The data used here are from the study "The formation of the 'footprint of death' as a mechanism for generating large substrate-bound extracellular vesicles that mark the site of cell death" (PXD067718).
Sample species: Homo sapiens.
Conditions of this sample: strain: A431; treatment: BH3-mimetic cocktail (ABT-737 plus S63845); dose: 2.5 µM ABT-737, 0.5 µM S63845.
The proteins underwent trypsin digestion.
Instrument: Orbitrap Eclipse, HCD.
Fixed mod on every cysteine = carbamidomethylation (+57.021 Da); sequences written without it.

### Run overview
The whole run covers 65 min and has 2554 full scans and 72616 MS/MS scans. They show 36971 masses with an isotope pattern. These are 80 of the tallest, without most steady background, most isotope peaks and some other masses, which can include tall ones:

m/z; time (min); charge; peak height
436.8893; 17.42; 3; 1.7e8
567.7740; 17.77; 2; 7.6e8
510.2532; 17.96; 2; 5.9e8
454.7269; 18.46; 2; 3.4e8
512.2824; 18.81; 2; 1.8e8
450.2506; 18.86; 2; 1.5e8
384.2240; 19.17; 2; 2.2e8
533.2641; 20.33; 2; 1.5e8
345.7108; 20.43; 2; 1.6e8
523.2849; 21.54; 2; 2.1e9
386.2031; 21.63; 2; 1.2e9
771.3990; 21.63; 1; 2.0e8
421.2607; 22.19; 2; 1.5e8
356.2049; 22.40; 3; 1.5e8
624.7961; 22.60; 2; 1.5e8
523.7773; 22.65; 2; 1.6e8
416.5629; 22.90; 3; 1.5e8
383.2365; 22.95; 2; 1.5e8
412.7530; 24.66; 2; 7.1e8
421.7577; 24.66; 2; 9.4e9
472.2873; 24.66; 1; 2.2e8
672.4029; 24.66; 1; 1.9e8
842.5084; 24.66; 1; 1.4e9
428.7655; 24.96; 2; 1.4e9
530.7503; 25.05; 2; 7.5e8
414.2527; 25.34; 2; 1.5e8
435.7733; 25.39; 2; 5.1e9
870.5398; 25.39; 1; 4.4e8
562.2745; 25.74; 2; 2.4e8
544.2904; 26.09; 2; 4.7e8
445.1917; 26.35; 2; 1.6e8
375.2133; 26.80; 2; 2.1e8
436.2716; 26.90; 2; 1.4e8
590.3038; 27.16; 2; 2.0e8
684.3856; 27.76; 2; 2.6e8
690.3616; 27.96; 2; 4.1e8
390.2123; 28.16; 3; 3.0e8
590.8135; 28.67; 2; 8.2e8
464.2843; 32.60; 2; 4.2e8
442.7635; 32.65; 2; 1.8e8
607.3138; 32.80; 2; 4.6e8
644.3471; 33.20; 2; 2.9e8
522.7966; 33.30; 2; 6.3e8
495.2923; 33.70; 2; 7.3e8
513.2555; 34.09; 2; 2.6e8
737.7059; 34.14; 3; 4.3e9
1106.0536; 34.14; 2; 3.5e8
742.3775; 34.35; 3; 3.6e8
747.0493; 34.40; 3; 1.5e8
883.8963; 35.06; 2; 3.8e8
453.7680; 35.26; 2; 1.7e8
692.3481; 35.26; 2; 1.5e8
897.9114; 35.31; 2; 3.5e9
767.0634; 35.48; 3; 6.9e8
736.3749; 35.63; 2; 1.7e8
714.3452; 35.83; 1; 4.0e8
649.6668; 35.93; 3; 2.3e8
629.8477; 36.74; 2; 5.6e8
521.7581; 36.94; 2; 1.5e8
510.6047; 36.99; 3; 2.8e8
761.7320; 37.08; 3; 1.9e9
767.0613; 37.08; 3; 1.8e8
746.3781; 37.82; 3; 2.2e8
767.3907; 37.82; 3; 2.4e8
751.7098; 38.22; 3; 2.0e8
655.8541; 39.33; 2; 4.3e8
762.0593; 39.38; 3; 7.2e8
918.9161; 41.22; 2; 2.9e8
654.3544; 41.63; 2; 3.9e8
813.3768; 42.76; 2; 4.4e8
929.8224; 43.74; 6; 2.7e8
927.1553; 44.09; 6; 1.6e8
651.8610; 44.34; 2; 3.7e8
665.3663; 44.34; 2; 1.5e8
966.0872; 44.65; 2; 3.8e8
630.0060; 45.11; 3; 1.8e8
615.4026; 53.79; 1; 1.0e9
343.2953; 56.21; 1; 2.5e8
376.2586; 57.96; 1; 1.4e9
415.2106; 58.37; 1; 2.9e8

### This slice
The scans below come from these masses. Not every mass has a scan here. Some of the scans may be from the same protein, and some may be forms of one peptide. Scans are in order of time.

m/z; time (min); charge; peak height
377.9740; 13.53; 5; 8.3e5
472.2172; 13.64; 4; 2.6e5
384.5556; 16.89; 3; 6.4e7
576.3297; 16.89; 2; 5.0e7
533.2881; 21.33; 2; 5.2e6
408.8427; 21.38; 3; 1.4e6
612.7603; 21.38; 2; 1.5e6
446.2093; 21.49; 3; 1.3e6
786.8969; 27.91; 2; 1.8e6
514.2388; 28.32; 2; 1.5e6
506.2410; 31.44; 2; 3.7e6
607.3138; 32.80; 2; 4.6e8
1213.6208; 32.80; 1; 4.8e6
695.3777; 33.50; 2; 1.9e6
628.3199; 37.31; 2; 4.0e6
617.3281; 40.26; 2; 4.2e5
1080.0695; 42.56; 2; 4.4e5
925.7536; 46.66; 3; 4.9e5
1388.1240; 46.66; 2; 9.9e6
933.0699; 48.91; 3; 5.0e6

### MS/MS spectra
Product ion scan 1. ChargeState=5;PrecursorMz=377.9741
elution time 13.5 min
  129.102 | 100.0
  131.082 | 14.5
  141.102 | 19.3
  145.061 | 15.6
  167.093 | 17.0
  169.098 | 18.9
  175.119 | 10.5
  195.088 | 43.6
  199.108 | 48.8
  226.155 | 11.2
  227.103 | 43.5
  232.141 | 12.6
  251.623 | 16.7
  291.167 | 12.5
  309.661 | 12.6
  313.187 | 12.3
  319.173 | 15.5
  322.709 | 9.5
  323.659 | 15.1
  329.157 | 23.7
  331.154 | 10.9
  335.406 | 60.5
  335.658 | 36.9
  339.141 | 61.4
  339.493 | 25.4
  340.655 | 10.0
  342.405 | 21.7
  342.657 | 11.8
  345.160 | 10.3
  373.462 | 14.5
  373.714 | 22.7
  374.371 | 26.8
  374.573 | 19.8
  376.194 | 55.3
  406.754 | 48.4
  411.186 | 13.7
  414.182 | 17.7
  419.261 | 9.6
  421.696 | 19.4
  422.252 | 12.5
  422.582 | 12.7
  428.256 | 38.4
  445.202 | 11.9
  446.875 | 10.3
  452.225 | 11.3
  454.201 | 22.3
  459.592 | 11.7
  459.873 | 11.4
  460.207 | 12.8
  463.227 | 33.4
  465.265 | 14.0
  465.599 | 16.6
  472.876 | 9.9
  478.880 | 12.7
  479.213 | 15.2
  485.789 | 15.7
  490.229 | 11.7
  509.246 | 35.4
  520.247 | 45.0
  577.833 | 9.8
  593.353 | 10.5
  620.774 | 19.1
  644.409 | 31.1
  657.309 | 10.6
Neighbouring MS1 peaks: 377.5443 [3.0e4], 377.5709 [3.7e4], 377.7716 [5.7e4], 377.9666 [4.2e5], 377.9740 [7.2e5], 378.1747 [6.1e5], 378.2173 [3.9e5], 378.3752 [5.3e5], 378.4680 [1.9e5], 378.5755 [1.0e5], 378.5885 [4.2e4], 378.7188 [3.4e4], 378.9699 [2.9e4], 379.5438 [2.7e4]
Interpreted peaks:
* 145.061 = internal GS
* 167.093 = a(2)
* 175.119 = y(1)
* 195.088 = b(2)
* 232.141 = y(2)
* 251.623 = y(6)-H2O²⁺
* 319.173 = y(3)
* 323.659 = b(7)²⁺
* 329.157 = y(7)²⁺
* 339.141 = b(4)
* 374.371 = prec-H2O⁵⁺
* 374.573 = prec-NH3⁵⁺
* 376.194 = y(4)
* 414.182 = y(13)³⁺
* 421.696 = y(9)²⁺
* 445.202 = b(10)-H2O²⁺
* 452.225 = b(5)
* 454.201 = b(10)²⁺
* 459.873 = y(14)³⁺
* 460.207 = internal HGQH
* 463.227 = y(5)
* 478.880 = y(15)³⁺
* 479.213 = y(15)³⁺ isotope
* 490.229 = y(10)²⁺
* 509.246 = b(6)
* 520.247 = y(6)
* 620.774 = y(13)²⁺
* 657.309 = y(7)
Ranking:
1. HGSGLGHSSSHGQHGSGSGR (near certain)
Source protein: Hornerin (HRNR, Q86YZ3)

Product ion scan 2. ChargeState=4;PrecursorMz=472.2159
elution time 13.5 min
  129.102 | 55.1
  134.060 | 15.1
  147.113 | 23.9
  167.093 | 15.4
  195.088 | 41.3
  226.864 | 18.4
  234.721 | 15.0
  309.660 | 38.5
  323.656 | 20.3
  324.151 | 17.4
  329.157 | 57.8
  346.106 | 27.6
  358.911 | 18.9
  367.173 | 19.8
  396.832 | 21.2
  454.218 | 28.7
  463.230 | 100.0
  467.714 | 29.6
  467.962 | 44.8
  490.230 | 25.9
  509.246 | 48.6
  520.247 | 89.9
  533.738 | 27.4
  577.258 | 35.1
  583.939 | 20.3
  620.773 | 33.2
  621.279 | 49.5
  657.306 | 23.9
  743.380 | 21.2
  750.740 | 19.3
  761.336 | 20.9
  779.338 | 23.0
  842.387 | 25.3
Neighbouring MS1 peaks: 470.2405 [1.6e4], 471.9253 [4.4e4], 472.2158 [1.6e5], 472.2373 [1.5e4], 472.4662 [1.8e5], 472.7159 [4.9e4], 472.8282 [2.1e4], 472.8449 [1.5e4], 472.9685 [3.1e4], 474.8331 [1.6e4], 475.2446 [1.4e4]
The same neutral mass as scan 1, in a different charge state and at about the same time. The peaks in common include that scan's b(6), b(7)²⁺, y(5), y(6), y(7), y(7)²⁺, y(10)²⁺ and y(13)²⁺.
Interpreted peaks:
* 167.093 = a(2)
* 195.088 = b(2)
* 323.656 = b(7)²⁺
* 329.157 = y(7)²⁺
* 367.173 = b(8)²⁺
* 463.230 = y(5)
* 467.714 = prec-H2O⁴⁺
* 467.962 = prec-NH3⁴⁺
* 490.230 = y(10)²⁺
* 509.246 = b(6)
* 520.247 = y(6)
* 533.738 = y(11)²⁺
* 577.258 = y(12)²⁺
* 620.773 = y(13)²⁺
* 621.279 = y(13)²⁺ isotope
* 657.306 = y(7)
* 842.387 = y(9)
Ranking:
1. HGSGLGHSSSHGQHGSGSGR (near certain)
Source protein: Hornerin (HRNR, Q86YZ3)

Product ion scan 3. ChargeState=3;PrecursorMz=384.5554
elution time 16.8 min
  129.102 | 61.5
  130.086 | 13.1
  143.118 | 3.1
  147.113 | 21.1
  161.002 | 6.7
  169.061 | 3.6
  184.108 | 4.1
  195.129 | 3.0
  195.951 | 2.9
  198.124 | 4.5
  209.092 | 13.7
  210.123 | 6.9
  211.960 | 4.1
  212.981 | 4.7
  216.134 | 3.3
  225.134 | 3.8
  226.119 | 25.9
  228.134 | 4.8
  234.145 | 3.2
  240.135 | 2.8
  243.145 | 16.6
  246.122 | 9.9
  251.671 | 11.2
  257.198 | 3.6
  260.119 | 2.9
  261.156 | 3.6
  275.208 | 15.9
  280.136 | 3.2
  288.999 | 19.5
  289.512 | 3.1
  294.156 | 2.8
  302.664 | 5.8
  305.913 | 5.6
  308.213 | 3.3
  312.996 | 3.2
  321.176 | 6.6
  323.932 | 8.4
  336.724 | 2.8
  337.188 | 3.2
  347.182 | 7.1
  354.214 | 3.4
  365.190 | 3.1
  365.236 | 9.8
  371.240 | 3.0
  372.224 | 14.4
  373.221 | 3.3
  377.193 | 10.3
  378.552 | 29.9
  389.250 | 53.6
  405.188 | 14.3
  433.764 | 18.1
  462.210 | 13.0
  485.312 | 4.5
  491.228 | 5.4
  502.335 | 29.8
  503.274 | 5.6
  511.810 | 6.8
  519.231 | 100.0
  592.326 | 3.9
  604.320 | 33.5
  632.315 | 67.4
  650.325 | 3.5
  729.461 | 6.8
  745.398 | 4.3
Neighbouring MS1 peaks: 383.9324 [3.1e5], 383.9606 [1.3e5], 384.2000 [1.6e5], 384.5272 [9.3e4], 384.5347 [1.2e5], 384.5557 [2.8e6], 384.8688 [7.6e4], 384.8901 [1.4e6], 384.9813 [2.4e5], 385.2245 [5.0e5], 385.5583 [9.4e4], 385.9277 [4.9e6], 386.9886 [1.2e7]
Interpreted peaks:
* 129.102 = y(1)-H2O
* 130.086 = y(1)-NH3
* 147.113 = y(1)
* 169.061 = b(2)-H2O
* 195.129 = y(3)²⁺
* 228.134 = internal IN
* 243.145 = internal NK
* 251.671 = y(4)²⁺
* 257.198 = y(2)-H2O
* 260.119 = b(6)-H2O²⁺
* 275.208 = y(2)
* 289.512 = y(8)³⁺
* 294.156 = internal GVH
* 308.213 = y(5)²⁺
* 336.724 = y(6)²⁺
* 365.190 = internal HGGL
* 365.236 = y(7)²⁺
* 371.240 = y(3)-H2O
* 372.224 = y(3)-NH3
* 378.552 = prec-H2O³⁺
* 389.250 = y(3)
* 405.188 = b(4)-H2O
* 433.764 = y(8)²⁺
* 462.210 = b(5)-H2O
* 485.312 = y(4)-NH3
* 502.335 = y(4)
* 503.274 = b(10)²⁺
* 511.810 = y(10)²⁺
* 519.231 = b(6)-H2O
* 632.315 = b(7)-H2O
* 650.325 = b(7)
* 729.461 = y(7)
* 745.398 = b(8)-H2O
Ranking:
1. EGVHGGLINKK (near certain)
Source protein: Profilin-1 (PFN1, P07737)

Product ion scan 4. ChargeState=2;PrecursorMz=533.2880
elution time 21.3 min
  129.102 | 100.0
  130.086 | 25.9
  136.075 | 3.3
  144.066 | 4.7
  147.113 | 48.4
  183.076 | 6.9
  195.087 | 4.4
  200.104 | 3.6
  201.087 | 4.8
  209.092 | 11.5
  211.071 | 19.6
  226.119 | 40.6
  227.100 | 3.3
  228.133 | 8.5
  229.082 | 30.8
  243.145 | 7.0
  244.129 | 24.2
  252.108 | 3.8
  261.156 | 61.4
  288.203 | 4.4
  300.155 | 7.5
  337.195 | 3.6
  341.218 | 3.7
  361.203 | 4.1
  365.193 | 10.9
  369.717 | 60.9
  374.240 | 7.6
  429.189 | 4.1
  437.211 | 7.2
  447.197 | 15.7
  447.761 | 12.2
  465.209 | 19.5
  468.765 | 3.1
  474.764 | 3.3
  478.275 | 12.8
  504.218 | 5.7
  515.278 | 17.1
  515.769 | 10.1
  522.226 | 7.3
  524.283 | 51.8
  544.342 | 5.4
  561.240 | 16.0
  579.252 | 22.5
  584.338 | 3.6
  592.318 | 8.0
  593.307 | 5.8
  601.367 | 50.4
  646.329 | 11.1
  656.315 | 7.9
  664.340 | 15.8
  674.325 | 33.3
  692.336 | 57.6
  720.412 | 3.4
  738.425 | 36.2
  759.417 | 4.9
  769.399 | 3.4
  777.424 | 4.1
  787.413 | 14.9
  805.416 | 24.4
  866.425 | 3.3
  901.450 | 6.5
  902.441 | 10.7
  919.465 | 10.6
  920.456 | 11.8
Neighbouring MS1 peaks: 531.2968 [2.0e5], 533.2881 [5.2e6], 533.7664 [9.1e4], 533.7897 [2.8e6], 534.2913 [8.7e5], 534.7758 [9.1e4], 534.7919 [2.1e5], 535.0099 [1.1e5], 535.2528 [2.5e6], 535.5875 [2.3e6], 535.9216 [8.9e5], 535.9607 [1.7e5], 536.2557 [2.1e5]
Interpreted peaks:
* 129.102 = y(1)-H2O
* 130.086 = y(1)-NH3
* 144.066 = a(1)
* 147.113 = y(1)
* 195.087 = internal HG
* 201.087 = a(2)
* 211.071 = b(2)-H2O
* 228.133 = internal IN
* 229.082 = b(2)
* 243.145 = y(2)-H2O
* 244.129 = y(2)-NH3
* 252.108 = internal HGG
* 261.156 = y(2)
* 300.155 = a(3)
* 341.218 = internal LIN
* 361.203 = y(7)-NH3²⁺
* 365.193 = internal HGGL
* 369.717 = y(7)²⁺
* 374.240 = y(3)
* 437.211 = a(4)
* 447.197 = b(4)-H2O
* 447.761 = y(9)²⁺
* 465.209 = b(4)
* 504.218 = b(5)-H2O
* 522.226 = b(5)
* 524.283 = prec-H2O²⁺
* 544.342 = y(5)
* 561.240 = b(6)-H2O
* 579.252 = b(6)
* 584.338 = y(6)-NH3
* 601.367 = y(6)
* 664.340 = a(7)
* 674.325 = b(7)-H2O
* 692.336 = b(7)
* 738.425 = y(7)
* 777.424 = a(8)
* 787.413 = b(8)-H2O
* 805.416 = b(8)
* 901.450 = b(9)-H2O
* 902.441 = b(9)-NH3
* 919.465 = b(9)
Ranking:
1. [+42.0106]-EGVHGGLINK (very likely)
Source protein: Profilin-1 (PFN1, P07737)

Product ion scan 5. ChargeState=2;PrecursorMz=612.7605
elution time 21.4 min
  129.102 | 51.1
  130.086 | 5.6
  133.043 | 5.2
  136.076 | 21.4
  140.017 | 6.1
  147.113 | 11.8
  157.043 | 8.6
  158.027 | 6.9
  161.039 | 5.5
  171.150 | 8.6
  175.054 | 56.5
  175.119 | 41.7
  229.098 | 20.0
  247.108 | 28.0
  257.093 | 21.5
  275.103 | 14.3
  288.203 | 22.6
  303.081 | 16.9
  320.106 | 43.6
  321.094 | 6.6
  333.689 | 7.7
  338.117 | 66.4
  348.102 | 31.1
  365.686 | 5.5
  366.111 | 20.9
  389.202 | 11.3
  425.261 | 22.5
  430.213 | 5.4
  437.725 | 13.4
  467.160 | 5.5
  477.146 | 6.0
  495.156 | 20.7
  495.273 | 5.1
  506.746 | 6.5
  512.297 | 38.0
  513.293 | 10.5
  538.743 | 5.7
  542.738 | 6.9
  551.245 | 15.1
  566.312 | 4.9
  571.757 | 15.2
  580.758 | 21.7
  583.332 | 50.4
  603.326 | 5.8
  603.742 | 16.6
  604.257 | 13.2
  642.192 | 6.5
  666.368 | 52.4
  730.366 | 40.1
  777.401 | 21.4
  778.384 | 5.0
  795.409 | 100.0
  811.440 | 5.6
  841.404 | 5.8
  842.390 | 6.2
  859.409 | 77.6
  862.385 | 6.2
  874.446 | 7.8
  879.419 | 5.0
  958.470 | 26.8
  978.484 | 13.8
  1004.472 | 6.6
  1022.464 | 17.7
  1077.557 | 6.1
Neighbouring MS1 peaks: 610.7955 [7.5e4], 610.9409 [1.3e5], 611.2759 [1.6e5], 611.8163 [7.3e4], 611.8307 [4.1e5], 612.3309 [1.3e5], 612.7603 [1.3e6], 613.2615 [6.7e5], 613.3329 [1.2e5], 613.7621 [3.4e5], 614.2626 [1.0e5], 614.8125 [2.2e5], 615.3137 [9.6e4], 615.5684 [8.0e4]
Interpreted peaks:
* 133.043 = imm(C(cam))
* 136.076 = imm(Y)
* 175.054 = a(1)
* 175.119 = y(1)
* 288.203 = y(2)
* 333.689 = y(6)-CH4SO²⁺
* 338.117 = a(2)
* 348.102 = b(2)-H2O
* 365.686 = y(6)²⁺
* 366.111 = b(2)
* 425.261 = y(3)
* 430.213 = y(7)²⁺
* 467.160 = a(3)
* 477.146 = b(3)-H2O
* 495.156 = b(3)
* 495.273 = y(4)-NH3
* 512.297 = y(4)
* 566.312 = y(5)-NH3
* 580.758 = prec-CH4SO²⁺
* 583.332 = y(5)
* 642.192 = b(4)
* 666.368 = y(6)-CH4SO
* 730.366 = y(6)
* 795.409 = y(7)-CH4SO
* 841.404 = y(7)-H2O
* 842.390 = y(7)-NH3
* 859.409 = y(7)
* 958.470 = y(8)-CH4SO
* 1004.472 = y(8)-H2O
* 1022.464 = y(8)
Ranking:
1. [+42.0106]-CYEM[+15.9949]ASHLR (very likely)
Source protein: Profilin-1 (PFN1, P07737)

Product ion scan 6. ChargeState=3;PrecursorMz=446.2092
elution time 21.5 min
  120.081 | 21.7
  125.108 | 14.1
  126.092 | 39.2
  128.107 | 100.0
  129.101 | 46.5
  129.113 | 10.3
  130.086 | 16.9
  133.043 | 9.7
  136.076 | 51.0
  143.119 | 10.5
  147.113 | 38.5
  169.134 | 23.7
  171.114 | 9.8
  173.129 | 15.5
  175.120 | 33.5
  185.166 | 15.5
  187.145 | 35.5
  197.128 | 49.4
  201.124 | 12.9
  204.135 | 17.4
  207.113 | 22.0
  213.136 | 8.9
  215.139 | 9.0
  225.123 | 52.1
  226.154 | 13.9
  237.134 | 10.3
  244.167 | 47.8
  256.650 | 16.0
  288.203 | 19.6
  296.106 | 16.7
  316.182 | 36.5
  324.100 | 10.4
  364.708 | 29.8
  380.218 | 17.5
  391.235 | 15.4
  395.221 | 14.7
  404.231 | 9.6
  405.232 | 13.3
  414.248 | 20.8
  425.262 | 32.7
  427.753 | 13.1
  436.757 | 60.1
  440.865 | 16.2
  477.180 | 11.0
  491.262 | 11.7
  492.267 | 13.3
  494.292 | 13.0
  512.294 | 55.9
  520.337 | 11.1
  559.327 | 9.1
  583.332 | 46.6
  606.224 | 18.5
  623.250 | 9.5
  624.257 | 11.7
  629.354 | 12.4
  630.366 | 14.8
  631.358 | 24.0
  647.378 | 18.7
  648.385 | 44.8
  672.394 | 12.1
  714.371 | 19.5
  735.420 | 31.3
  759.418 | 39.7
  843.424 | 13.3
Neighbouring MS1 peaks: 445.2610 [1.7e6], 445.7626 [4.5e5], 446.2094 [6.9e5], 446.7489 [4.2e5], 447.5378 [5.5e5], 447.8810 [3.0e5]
Relative to scan 5, this peptide measures about 112.10 Da heavier. Recurring here: that scan's y(1), y(2), y(3), y(4) and y(5).
Interpreted peaks:
* 129.113 = imm(R)
* 133.043 = imm(C(cam))
* 136.076 = imm(Y)
* 143.119 = a(1)
* 171.114 = b(1)
* 175.120 = y(1)
* 213.136 = y(3)²⁺
* 256.650 = y(4)²⁺
* 288.203 = y(2)
* 425.262 = y(3)
* 477.180 = b(3)-NH3
* 512.294 = y(4)
* 583.332 = y(5)
* 606.224 = b(4)-NH3
* 623.250 = b(4)
* 714.371 = y(6)
Ranking:
1. [+42.0106]-KCYEMASHLR (likely)
Source protein: Profilin-1 (PFN1, P07737), if the peptide is right

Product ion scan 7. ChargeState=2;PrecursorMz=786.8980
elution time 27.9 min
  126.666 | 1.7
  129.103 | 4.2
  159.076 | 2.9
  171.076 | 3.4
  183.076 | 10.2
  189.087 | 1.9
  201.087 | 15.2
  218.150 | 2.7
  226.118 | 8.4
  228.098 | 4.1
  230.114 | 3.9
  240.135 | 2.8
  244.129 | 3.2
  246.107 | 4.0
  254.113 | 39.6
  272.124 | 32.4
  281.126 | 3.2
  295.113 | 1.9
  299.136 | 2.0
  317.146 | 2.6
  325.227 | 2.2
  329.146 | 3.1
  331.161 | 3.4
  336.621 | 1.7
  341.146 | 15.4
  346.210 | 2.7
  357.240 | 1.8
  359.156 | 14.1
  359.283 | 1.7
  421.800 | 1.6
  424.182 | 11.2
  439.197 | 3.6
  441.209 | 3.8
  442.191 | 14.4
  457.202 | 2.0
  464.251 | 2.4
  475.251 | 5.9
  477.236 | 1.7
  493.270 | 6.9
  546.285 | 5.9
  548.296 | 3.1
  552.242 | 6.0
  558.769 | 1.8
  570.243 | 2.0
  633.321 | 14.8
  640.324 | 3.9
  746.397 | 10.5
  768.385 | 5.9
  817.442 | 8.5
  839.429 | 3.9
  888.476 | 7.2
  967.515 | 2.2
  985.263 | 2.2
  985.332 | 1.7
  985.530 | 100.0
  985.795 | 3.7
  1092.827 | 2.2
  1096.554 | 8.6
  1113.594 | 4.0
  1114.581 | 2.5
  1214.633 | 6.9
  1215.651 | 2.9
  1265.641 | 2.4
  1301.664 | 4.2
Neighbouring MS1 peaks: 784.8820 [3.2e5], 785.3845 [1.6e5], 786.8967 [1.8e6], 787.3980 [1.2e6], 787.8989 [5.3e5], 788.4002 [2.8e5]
Interpreted peaks:
* 129.103 = y(1)-H2O
* 159.076 = internal SA
* 171.076 = internal ST-H2O
* 183.076 = b(2)-H2O
* 189.087 = internal ST
* 201.087 = b(2)
* 218.150 = y(2)
* 226.118 = internal QP
* 228.098 = internal SAS-H2O
* 230.114 = internal TQ
* 240.135 = internal PAA
* 244.129 = a(3)
* 246.107 = internal SAS
* 254.113 = b(3)-H2O
* 272.124 = b(3)
* 299.136 = internal STQ-H2O
* 317.146 = internal STQ
* 329.146 = internal AEQ
* 331.161 = a(4)
* 341.146 = b(4)-H2O
* 346.210 = y(3)
* 359.156 = b(4)
* 442.191 = b(5)-H2O
* 475.251 = y(4)
* 493.270 = y(10)²⁺
* 546.285 = y(5)
* 548.296 = y(11)-H2O²⁺
* 570.243 = b(6)-H2O
* 633.321 = y(6)
* 746.397 = y(7)
* 817.442 = y(8)
* 888.476 = y(9)
* 967.515 = y(10)-H2O
* 985.530 = y(10)
* 1096.554 = y(11)-NH3
* 1113.594 = y(11)
* 1214.633 = y(12)
* 1301.664 = y(13)
Ranking:
1. [+42.0106]-ASASTQPAALSAEQAK (near certain)
Source protein: Protein C10 (C12orf57, Q99622)

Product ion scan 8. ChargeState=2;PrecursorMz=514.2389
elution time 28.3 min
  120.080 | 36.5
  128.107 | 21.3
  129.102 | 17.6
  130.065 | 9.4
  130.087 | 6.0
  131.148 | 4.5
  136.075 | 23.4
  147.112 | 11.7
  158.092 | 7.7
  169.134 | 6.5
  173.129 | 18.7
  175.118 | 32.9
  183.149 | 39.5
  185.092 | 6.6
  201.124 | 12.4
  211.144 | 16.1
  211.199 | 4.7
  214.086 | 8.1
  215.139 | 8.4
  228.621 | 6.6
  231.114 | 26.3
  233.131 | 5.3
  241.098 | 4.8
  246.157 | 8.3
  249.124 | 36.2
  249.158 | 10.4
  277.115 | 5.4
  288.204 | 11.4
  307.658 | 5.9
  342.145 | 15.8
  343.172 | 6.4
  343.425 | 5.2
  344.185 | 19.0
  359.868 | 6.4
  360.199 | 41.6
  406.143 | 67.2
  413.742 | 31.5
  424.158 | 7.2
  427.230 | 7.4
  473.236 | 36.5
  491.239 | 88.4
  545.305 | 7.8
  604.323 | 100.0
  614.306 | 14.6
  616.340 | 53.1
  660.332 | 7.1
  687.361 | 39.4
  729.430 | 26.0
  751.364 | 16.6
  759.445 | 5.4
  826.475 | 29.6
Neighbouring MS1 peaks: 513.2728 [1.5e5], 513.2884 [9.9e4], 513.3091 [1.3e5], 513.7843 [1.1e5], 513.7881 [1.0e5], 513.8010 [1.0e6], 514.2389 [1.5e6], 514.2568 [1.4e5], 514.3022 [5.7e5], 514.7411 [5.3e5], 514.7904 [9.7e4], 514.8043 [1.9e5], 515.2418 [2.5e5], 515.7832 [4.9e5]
Interpreted peaks:
* 120.080 = imm(F)
* 158.092 = y(1)-NH3
* 175.118 = y(1)
* 246.157 = y(2)
* 249.124 = a(2)
* 277.115 = b(2)
* 343.172 = y(3)-NH3
* 360.199 = y(3)
* 406.143 = b(3)-H2O
* 424.158 = b(3)
* 473.236 = b(4)-CH4SO
* 491.239 = y(4)
* 604.323 = y(5)
* 687.361 = y(6)-CH4SO
* 751.364 = y(6)
Ranking:
1. EFM[+15.9949]LMNAR (near certain)
Source protein: Plasminogen receptor (KT) (PLGRKT, Q9HBL7)
Further peaks fit a co-eluting peptide: LSPLAQELR [z=2] - b(2) 201.124, y(2) 288.204, y(4) 545.305, y(5) 616.340, y(6) 729.430, y(7) 826.475

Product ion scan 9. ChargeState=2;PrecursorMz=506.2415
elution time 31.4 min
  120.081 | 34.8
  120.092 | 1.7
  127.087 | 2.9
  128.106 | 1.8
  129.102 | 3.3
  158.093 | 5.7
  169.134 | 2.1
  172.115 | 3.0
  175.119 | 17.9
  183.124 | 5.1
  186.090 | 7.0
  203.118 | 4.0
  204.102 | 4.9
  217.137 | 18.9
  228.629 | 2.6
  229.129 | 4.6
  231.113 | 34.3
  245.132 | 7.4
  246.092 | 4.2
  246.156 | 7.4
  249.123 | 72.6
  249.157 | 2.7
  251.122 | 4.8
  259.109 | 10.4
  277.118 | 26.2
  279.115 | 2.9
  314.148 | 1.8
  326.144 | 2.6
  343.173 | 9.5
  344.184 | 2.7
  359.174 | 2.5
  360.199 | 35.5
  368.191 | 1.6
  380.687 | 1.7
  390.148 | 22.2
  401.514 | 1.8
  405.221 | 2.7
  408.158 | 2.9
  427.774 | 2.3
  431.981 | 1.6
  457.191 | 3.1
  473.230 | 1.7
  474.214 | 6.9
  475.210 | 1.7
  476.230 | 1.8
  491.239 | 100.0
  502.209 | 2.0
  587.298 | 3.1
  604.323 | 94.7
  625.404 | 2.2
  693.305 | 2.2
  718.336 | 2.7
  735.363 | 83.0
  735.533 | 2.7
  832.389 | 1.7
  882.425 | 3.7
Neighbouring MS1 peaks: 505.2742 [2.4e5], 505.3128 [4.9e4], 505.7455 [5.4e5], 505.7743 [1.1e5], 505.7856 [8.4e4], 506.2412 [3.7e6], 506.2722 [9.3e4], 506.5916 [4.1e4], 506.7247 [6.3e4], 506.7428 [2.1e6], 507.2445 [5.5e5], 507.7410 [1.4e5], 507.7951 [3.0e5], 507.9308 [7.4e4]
Against scan 8, the neutral mass is about 15.99 Da lighter. Recurring here: that scan's b(2), y(1), y(2), y(3), y(4) and y(5). Moved by the same mass: that scan's b(3) to 408.158, y(6) to 735.363.
Interpreted peaks:
* 120.081 = imm(F)
* 158.093 = y(1)-NH3
* 175.119 = y(1)
* 217.137 = internal ML-CO
* 229.129 = y(2)-NH3
* 245.132 = internal ML
* 246.092 = internal MN
* 246.156 = y(2)
* 249.123 = a(2)
* 251.122 = internal FM-CO
* 259.109 = b(2)-H2O
* 277.118 = b(2)
* 279.115 = internal FM
* 343.173 = y(3)-NH3
* 359.174 = internal LMN
* 360.199 = y(3)
* 390.148 = b(3)-H2O
* 408.158 = b(3)
* 473.230 = y(4)-H2O
* 474.214 = y(4)-NH3
* 491.239 = y(4)
* 587.298 = y(5)-NH3
* 604.323 = y(5)
* 718.336 = y(6)-NH3
* 735.363 = y(6)
* 882.425 = y(7)
Ranking:
1. EFMLMNAR (near certain)
Source protein: Plasminogen receptor (KT) (PLGRKT, Q9HBL7)

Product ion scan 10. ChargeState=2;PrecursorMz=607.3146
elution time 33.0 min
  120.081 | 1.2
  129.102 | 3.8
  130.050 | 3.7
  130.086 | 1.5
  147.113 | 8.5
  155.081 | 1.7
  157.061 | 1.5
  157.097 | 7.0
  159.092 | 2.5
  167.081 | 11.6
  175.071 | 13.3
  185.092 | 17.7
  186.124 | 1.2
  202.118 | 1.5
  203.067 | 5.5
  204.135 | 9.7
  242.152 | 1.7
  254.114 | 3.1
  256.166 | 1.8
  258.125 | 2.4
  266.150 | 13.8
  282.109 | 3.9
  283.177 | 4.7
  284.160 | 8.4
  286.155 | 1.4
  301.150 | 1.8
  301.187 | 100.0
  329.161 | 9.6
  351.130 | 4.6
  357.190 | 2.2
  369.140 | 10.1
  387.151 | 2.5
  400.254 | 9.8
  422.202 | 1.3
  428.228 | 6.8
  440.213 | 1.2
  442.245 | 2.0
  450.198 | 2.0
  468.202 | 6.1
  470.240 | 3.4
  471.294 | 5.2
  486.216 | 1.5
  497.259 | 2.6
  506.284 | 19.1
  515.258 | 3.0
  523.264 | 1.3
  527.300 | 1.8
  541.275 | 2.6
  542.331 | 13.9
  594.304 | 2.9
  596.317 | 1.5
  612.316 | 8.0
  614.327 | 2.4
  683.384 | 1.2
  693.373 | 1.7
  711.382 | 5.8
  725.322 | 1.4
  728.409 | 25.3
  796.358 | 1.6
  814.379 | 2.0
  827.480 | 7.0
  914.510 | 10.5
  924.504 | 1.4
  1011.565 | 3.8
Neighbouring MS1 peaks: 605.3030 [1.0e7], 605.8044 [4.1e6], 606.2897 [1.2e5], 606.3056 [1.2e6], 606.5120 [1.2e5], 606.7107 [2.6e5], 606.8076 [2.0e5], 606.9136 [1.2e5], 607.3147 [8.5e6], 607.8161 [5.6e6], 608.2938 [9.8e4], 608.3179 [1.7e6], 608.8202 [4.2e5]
Interpreted peaks:
* 129.102 = y(1)-H2O
* 130.086 = y(1)-NH3
* 147.113 = y(1)
* 155.081 = internal PG
* 157.097 = internal SP-CO
* 159.092 = imm(W)
* 167.081 = internal SP-H2O
* 175.071 = a(2)
* 185.092 = internal SP
* 186.124 = y(2)-H2O
* 203.067 = b(2)
* 204.135 = y(2)
* 242.152 = internal AAV
* 258.125 = internal WA
* 282.109 = b(3)-H2O
* 283.177 = y(3)-H2O
* 284.160 = y(3)-NH3
* 286.155 = internal VW
* 301.187 = y(3)
* 329.161 = internal WAA
* 357.190 = internal VWA
* 369.140 = b(4)-H2O
* 387.151 = b(4)
* 400.254 = y(4)
* 428.228 = internal VWAA
* 470.240 = internal PSVW
* 471.294 = y(5)
* 486.216 = b(5)
* 506.284 = y(10)²⁺
* 541.275 = internal PSVWA
* 542.331 = y(6)
* 612.316 = internal PSVWAA
* 711.382 = y(7)-NH3
* 725.322 = b(7)-H2O
* 728.409 = y(7)
* 796.358 = b(8)-H2O
* 814.379 = b(8)
* 827.480 = y(8)
* 914.510 = y(9)
* 1011.565 = y(10)
Ranking:
1. DSPSVWAAVPGK (near certain)
Source protein: Profilin-1 (PFN1, P07737)

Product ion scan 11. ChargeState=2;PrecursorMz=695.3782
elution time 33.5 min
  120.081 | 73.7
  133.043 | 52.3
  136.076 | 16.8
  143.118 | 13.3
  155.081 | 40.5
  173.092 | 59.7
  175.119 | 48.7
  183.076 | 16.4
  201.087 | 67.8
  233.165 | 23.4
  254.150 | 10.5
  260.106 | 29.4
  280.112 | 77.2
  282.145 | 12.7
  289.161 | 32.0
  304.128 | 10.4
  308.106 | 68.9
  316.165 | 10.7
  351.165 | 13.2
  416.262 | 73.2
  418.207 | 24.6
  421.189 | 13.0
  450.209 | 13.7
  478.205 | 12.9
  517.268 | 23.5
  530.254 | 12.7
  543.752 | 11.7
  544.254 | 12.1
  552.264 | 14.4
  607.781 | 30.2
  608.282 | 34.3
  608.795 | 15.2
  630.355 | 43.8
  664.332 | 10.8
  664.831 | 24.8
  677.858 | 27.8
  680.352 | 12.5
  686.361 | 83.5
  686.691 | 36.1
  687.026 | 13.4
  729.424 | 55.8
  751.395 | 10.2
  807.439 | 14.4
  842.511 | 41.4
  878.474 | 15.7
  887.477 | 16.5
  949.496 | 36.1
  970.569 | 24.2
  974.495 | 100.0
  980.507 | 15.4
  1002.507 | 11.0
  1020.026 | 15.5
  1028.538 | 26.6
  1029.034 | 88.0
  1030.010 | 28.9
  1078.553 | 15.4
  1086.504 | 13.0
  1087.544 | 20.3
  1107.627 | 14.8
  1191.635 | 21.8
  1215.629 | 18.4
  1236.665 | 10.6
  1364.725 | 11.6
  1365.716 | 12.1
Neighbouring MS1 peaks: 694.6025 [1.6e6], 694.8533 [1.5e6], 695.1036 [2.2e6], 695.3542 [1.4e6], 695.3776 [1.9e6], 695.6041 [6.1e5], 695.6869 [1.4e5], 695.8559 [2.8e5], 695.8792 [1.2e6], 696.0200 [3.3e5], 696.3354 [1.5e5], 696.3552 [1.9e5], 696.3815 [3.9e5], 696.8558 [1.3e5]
Interpreted peaks:
* 136.076 = imm(Y)
* 175.119 = y(1)
* 416.262 = y(3)
* 807.439 = y(6)
* 878.474 = y(7)
* 974.495 = b(8)
* 1078.553 = y(9)
* 1191.635 = y(10)
* 1215.629 = b(10)
Ranking:
1. [+42.0106]-RLEAAYLDLQR (very likely)
Source protein: Tubulin-specific chaperone A (TBCA, O75347)

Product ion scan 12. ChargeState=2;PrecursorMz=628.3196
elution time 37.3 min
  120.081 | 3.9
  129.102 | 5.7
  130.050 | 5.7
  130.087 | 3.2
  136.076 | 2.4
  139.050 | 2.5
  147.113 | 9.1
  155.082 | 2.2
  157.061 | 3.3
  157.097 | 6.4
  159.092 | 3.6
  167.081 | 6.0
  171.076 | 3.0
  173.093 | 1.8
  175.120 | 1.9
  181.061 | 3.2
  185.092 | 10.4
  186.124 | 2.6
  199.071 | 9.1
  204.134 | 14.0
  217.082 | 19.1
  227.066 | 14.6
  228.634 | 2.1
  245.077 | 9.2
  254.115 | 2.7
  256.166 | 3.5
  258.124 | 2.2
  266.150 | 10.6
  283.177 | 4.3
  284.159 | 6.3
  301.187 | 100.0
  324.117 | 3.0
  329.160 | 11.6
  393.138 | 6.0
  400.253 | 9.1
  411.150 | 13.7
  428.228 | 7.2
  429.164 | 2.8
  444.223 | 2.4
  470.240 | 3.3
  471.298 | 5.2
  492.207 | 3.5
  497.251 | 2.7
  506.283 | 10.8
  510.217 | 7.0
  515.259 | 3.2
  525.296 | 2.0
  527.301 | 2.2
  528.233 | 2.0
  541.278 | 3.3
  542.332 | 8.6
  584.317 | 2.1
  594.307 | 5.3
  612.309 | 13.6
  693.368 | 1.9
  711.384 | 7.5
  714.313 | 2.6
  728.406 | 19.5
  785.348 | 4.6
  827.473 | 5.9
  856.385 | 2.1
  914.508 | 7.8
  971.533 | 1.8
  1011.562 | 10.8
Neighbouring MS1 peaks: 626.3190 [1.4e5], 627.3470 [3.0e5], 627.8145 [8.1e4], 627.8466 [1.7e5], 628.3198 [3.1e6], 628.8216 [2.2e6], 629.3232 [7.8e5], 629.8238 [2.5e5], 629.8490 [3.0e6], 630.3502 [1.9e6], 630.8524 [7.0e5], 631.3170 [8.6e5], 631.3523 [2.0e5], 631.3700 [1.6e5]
Compared with scan 10, the neutral mass is about 42.01 Da heavier. The peaks in common include that scan's y(4), y(5), y(6), y(7), y(8), y(9), y(10) and y(10)²⁺. Moved by the same mass: scan 10's b(2) to 245.077, b(4) to 429.164, b(5) to 528.233, b(8) to 856.385.
Interpreted peaks:
* 129.102 = y(1)-H2O
* 130.050 = a(1)
* 130.087 = y(1)-NH3
* 147.113 = y(1)
* 155.082 = internal PG
* 157.097 = internal SP-CO
* 159.092 = imm(W)
* 167.081 = internal SP-H2O
* 185.092 = internal SP
* 186.124 = y(2)-H2O
* 204.134 = y(2)
* 217.082 = a(2)
* 227.066 = b(2)-H2O
* 245.077 = b(2)
* 258.124 = internal WA
* 283.177 = y(3)-H2O
* 284.159 = y(3)-NH3
* 301.187 = y(3)
* 324.117 = b(3)-H2O
* 329.160 = internal WAA
* 400.253 = y(4)
* 411.150 = b(4)-H2O
* 428.228 = internal VWAA
* 429.164 = b(4)
* 444.223 = internal SVWA
* 470.240 = internal PSVW
* 471.298 = y(5)
* 506.283 = y(10)²⁺
* 510.217 = b(5)-H2O
* 525.296 = y(6)-NH3
* 528.233 = b(5)
* 541.278 = y(11)-NH3²⁺
* 542.332 = y(6)
* 711.384 = y(7)-NH3
* 714.313 = b(6)
* 728.406 = y(7)
* 785.348 = b(7)
* 827.473 = y(8)
* 856.385 = b(8)
* 914.508 = y(9)
* 1011.562 = y(10)
Ranking:
1. [+42.0106]-DSPSVWAAVPGK (very likely)
Source protein: Profilin-1 (PFN1, P07737)

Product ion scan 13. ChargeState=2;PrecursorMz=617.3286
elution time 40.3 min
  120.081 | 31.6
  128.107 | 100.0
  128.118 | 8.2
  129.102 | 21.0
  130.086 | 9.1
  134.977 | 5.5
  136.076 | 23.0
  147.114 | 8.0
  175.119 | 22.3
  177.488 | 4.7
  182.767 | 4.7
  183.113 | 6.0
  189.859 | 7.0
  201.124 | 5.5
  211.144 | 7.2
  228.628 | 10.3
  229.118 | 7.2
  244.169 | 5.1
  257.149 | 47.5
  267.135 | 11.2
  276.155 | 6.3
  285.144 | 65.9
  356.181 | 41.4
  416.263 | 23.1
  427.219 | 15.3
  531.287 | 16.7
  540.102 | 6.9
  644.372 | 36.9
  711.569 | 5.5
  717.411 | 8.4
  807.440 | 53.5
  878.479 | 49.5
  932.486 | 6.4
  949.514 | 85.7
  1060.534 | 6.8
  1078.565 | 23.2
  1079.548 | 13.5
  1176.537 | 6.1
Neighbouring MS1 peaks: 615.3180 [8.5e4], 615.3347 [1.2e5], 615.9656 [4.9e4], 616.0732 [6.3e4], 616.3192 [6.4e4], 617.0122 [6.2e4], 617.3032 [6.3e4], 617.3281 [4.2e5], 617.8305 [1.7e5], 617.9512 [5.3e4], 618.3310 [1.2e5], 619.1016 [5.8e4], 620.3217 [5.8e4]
Relative to scan 11, this peptide measures about 156.10 Da lighter. Recurring here: that scan's y(1), y(3), y(6), y(7) and y(9).
Interpreted peaks:
* 128.107 = a(1)
* 136.076 = imm(Y)
* 175.119 = y(1)
* 201.124 = internal LD-CO
* 229.118 = internal LD
* 257.149 = a(2)
* 267.135 = b(2)-H2O
* 285.144 = b(2)
* 356.181 = b(3)
* 416.263 = y(3)
* 427.219 = b(4)
* 531.287 = y(4)
* 644.372 = y(5)
* 807.440 = y(6)
* 878.479 = y(7)
* 932.486 = y(8)-NH3
* 949.514 = y(8)
* 1060.534 = y(9)-H2O
* 1078.565 = y(9)
Ranking:
1. [+42.0106]-LEAAYLDLQR (very likely)
Source protein: Tubulin-specific chaperone A (TBCA, O75347)

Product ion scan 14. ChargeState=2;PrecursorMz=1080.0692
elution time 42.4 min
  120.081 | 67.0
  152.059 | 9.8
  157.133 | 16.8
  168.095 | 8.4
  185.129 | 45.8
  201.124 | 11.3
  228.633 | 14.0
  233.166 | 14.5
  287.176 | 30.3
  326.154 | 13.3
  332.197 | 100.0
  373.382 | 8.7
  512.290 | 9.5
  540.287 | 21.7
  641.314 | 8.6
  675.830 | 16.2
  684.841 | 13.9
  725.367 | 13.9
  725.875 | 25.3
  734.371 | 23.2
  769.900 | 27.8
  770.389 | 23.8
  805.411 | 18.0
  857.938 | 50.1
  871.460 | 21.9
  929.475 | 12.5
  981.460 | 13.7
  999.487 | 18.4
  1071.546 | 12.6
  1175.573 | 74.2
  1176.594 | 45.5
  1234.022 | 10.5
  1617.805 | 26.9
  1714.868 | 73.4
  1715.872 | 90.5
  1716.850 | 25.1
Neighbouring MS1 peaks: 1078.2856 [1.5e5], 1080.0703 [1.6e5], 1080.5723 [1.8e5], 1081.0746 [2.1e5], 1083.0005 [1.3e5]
Interpreted peaks:
* 120.081 = imm(F)
* 157.133 = a(2)
* 185.129 = b(2)
* 326.154 = internal PPM
* 332.197 = b(3)
* 540.287 = internal PPMTL
* 857.938 = y(19)²⁺
* 871.460 = b(8)
* 981.460 = y(12)
* 1071.546 = prec-NH3²⁺
* 1175.573 = y(14)
* 1617.805 = y(18)
* 1714.868 = y(19)
* 1715.872 = y(19) isotope
Ranking:
1. ALFLPPMTLPPHGPAAGGSVAAS (very likely)
Source protein: Protein C10 (C12orf57, Q99622)

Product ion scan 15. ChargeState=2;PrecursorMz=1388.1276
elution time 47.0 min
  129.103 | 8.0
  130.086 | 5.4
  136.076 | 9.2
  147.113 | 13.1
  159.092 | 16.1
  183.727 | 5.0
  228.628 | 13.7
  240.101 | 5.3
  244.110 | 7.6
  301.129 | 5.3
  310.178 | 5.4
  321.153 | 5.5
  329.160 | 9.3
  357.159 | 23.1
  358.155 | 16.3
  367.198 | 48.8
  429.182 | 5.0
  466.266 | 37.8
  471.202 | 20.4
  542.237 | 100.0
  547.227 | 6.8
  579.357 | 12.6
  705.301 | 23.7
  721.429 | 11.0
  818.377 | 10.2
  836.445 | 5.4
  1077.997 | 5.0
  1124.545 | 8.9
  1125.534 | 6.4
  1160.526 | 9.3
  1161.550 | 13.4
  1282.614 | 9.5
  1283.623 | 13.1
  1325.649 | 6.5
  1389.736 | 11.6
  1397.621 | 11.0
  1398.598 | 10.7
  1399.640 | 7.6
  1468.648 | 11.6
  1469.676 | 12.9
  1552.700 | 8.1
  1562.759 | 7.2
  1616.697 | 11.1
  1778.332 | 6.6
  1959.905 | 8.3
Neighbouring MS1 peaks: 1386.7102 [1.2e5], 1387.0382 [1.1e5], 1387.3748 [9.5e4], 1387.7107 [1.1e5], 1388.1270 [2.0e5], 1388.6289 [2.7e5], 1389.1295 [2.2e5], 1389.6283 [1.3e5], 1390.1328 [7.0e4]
Interpreted peaks:
* 129.103 = y(1)-H2O
* 130.086 = y(1)-NH3
* 136.076 = imm(Y)
* 147.113 = y(1)
* 159.092 = imm(W)
* 244.110 = internal GW
* 301.129 = internal WN
* 310.178 = y(2)
* 329.160 = a(3)
* 357.159 = b(3)
* 367.198 = y(3)
* 466.266 = y(4)
* 471.202 = b(4)
* 542.237 = b(5)
* 579.357 = y(5)
* 705.301 = b(6)
* 721.429 = y(7)
* 818.377 = b(7)
* 836.445 = y(8)
* 1124.545 = y(10)
* 1160.526 = b(10)
* 1282.614 = y(12)
* 1283.623 = y(12) isotope
* 1397.621 = y(13)
* 1468.648 = y(14)
Ranking:
1. [+42.0106]-AGWNAYIDNLM[+15.9949]ADGTCQDAAIVGYK (near certain)
Source protein: Profilin-1 (PFN1, P07737)

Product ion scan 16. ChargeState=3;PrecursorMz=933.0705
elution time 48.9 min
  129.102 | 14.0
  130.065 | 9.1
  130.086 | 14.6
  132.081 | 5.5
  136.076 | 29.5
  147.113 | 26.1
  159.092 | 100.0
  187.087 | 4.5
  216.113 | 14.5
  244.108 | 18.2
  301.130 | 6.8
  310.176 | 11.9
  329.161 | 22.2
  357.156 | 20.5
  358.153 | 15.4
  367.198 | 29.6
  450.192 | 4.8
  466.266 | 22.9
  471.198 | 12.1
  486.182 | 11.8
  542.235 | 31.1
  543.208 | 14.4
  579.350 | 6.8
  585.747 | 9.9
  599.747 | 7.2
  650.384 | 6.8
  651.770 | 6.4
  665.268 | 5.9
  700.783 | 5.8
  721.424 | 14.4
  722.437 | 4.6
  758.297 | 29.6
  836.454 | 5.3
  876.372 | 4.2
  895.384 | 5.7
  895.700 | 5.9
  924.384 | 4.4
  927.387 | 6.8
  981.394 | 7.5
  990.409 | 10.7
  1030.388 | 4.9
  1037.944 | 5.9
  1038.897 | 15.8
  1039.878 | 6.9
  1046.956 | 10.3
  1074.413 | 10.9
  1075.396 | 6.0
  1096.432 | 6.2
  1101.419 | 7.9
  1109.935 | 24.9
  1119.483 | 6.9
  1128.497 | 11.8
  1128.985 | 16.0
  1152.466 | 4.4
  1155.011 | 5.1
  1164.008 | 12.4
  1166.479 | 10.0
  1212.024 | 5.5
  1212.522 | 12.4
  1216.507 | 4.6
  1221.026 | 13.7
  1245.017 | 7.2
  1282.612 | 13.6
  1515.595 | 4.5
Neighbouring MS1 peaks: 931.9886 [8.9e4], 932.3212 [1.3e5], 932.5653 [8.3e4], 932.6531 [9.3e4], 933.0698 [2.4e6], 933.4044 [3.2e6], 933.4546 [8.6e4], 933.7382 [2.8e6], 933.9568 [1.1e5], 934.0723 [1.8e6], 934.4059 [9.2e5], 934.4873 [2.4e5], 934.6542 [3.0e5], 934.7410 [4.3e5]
Compared with scan 15, the neutral mass is about 21.95 Da heavier. Shared peaks include that scan's y(1), y(2), y(3), y(4), y(5), y(7), y(8) and y(12).
Interpreted peaks:
* 129.102 = y(1)-H2O
* 130.086 = y(1)-NH3
* 136.076 = imm(Y)
* 147.113 = y(1)
* 159.092 = imm(W)
* 310.176 = y(2)
* 358.153 = internal GWN
* 367.198 = y(3)
* 466.266 = y(4)
* 579.350 = y(5)
* 650.384 = y(6)
* 721.424 = y(7)
* 836.454 = y(8)
* 927.387 = prec-NH3³⁺
* 1282.612 = y(12)
* 1515.595 = b(13)
Ranking:
1. AGWNAY[+79.9663]IDNLMADGTCQDAAIVGYK (very likely)
Source protein: Profilin-1 (PFN1, P07737)

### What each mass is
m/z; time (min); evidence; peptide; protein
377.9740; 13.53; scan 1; HGSGLGHSSSHGQHGSGSGR; HRNR
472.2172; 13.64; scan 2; HGSGLGHSSSHGQHGSGSGR; HRNR
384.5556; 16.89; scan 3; EGVHGGLINKK; PFN1
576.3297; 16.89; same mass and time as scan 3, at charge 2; EGVHGGLINKK; PFN1
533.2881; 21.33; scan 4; [+42.0106]-EGVHGGLINK; PFN1
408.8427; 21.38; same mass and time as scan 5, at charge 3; [+42.0106]-CYEM[+15.9949]ASHLR; PFN1
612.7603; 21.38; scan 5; [+42.0106]-CYEM[+15.9949]ASHLR; PFN1
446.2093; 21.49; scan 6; [+42.0106]-KCYEMASHLR (uncertain); PFN1, if the peptide is right
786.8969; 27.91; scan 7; [+42.0106]-ASASTQPAALSAEQAK; C12orf57
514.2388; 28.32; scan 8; EFM[+15.9949]LMNAR; PLGRKT
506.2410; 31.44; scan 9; EFMLMNAR; PLGRKT
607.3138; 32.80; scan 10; DSPSVWAAVPGK; PFN1
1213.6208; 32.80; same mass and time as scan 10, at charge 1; DSPSVWAAVPGK; PFN1
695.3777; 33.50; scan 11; [+42.0106]-RLEAAYLDLQR; TBCA
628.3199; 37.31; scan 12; [+42.0106]-DSPSVWAAVPGK; PFN1
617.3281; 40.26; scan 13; [+42.0106]-LEAAYLDLQR; TBCA
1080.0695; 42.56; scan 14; ALFLPPMTLPPHGPAAGGSVAAS; C12orf57
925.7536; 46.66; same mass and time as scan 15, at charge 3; [+42.0106]-AGWNAYIDNLM[+15.9949]ADGTCQDAAIVGYK; PFN1
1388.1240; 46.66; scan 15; [+42.0106]-AGWNAYIDNLM[+15.9949]ADGTCQDAAIVGYK; PFN1
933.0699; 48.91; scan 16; AGWNAY[+79.9663]IDNLMADGTCQDAAIVGYK; PFN1

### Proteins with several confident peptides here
- Scans 3, 4, 5, 10, 12, 15 and 16: 5 peptides of Profilin-1 (PFN1, P07737). These scans cover residues 2-38 and 117-136 of its 140 residues. Scan 6 may belong here too.
- Scans 7 and 14: 2 peptides of Protein C10 (C12orf57, Q99622). These scans cover residues 2-17 and 104-126 of its 126 residues.
- Scans 11 and 13: 2 peptides of Tubulin-specific chaperone A (TBCA, O75347). These scans cover residues 70-80 of its 108 residues.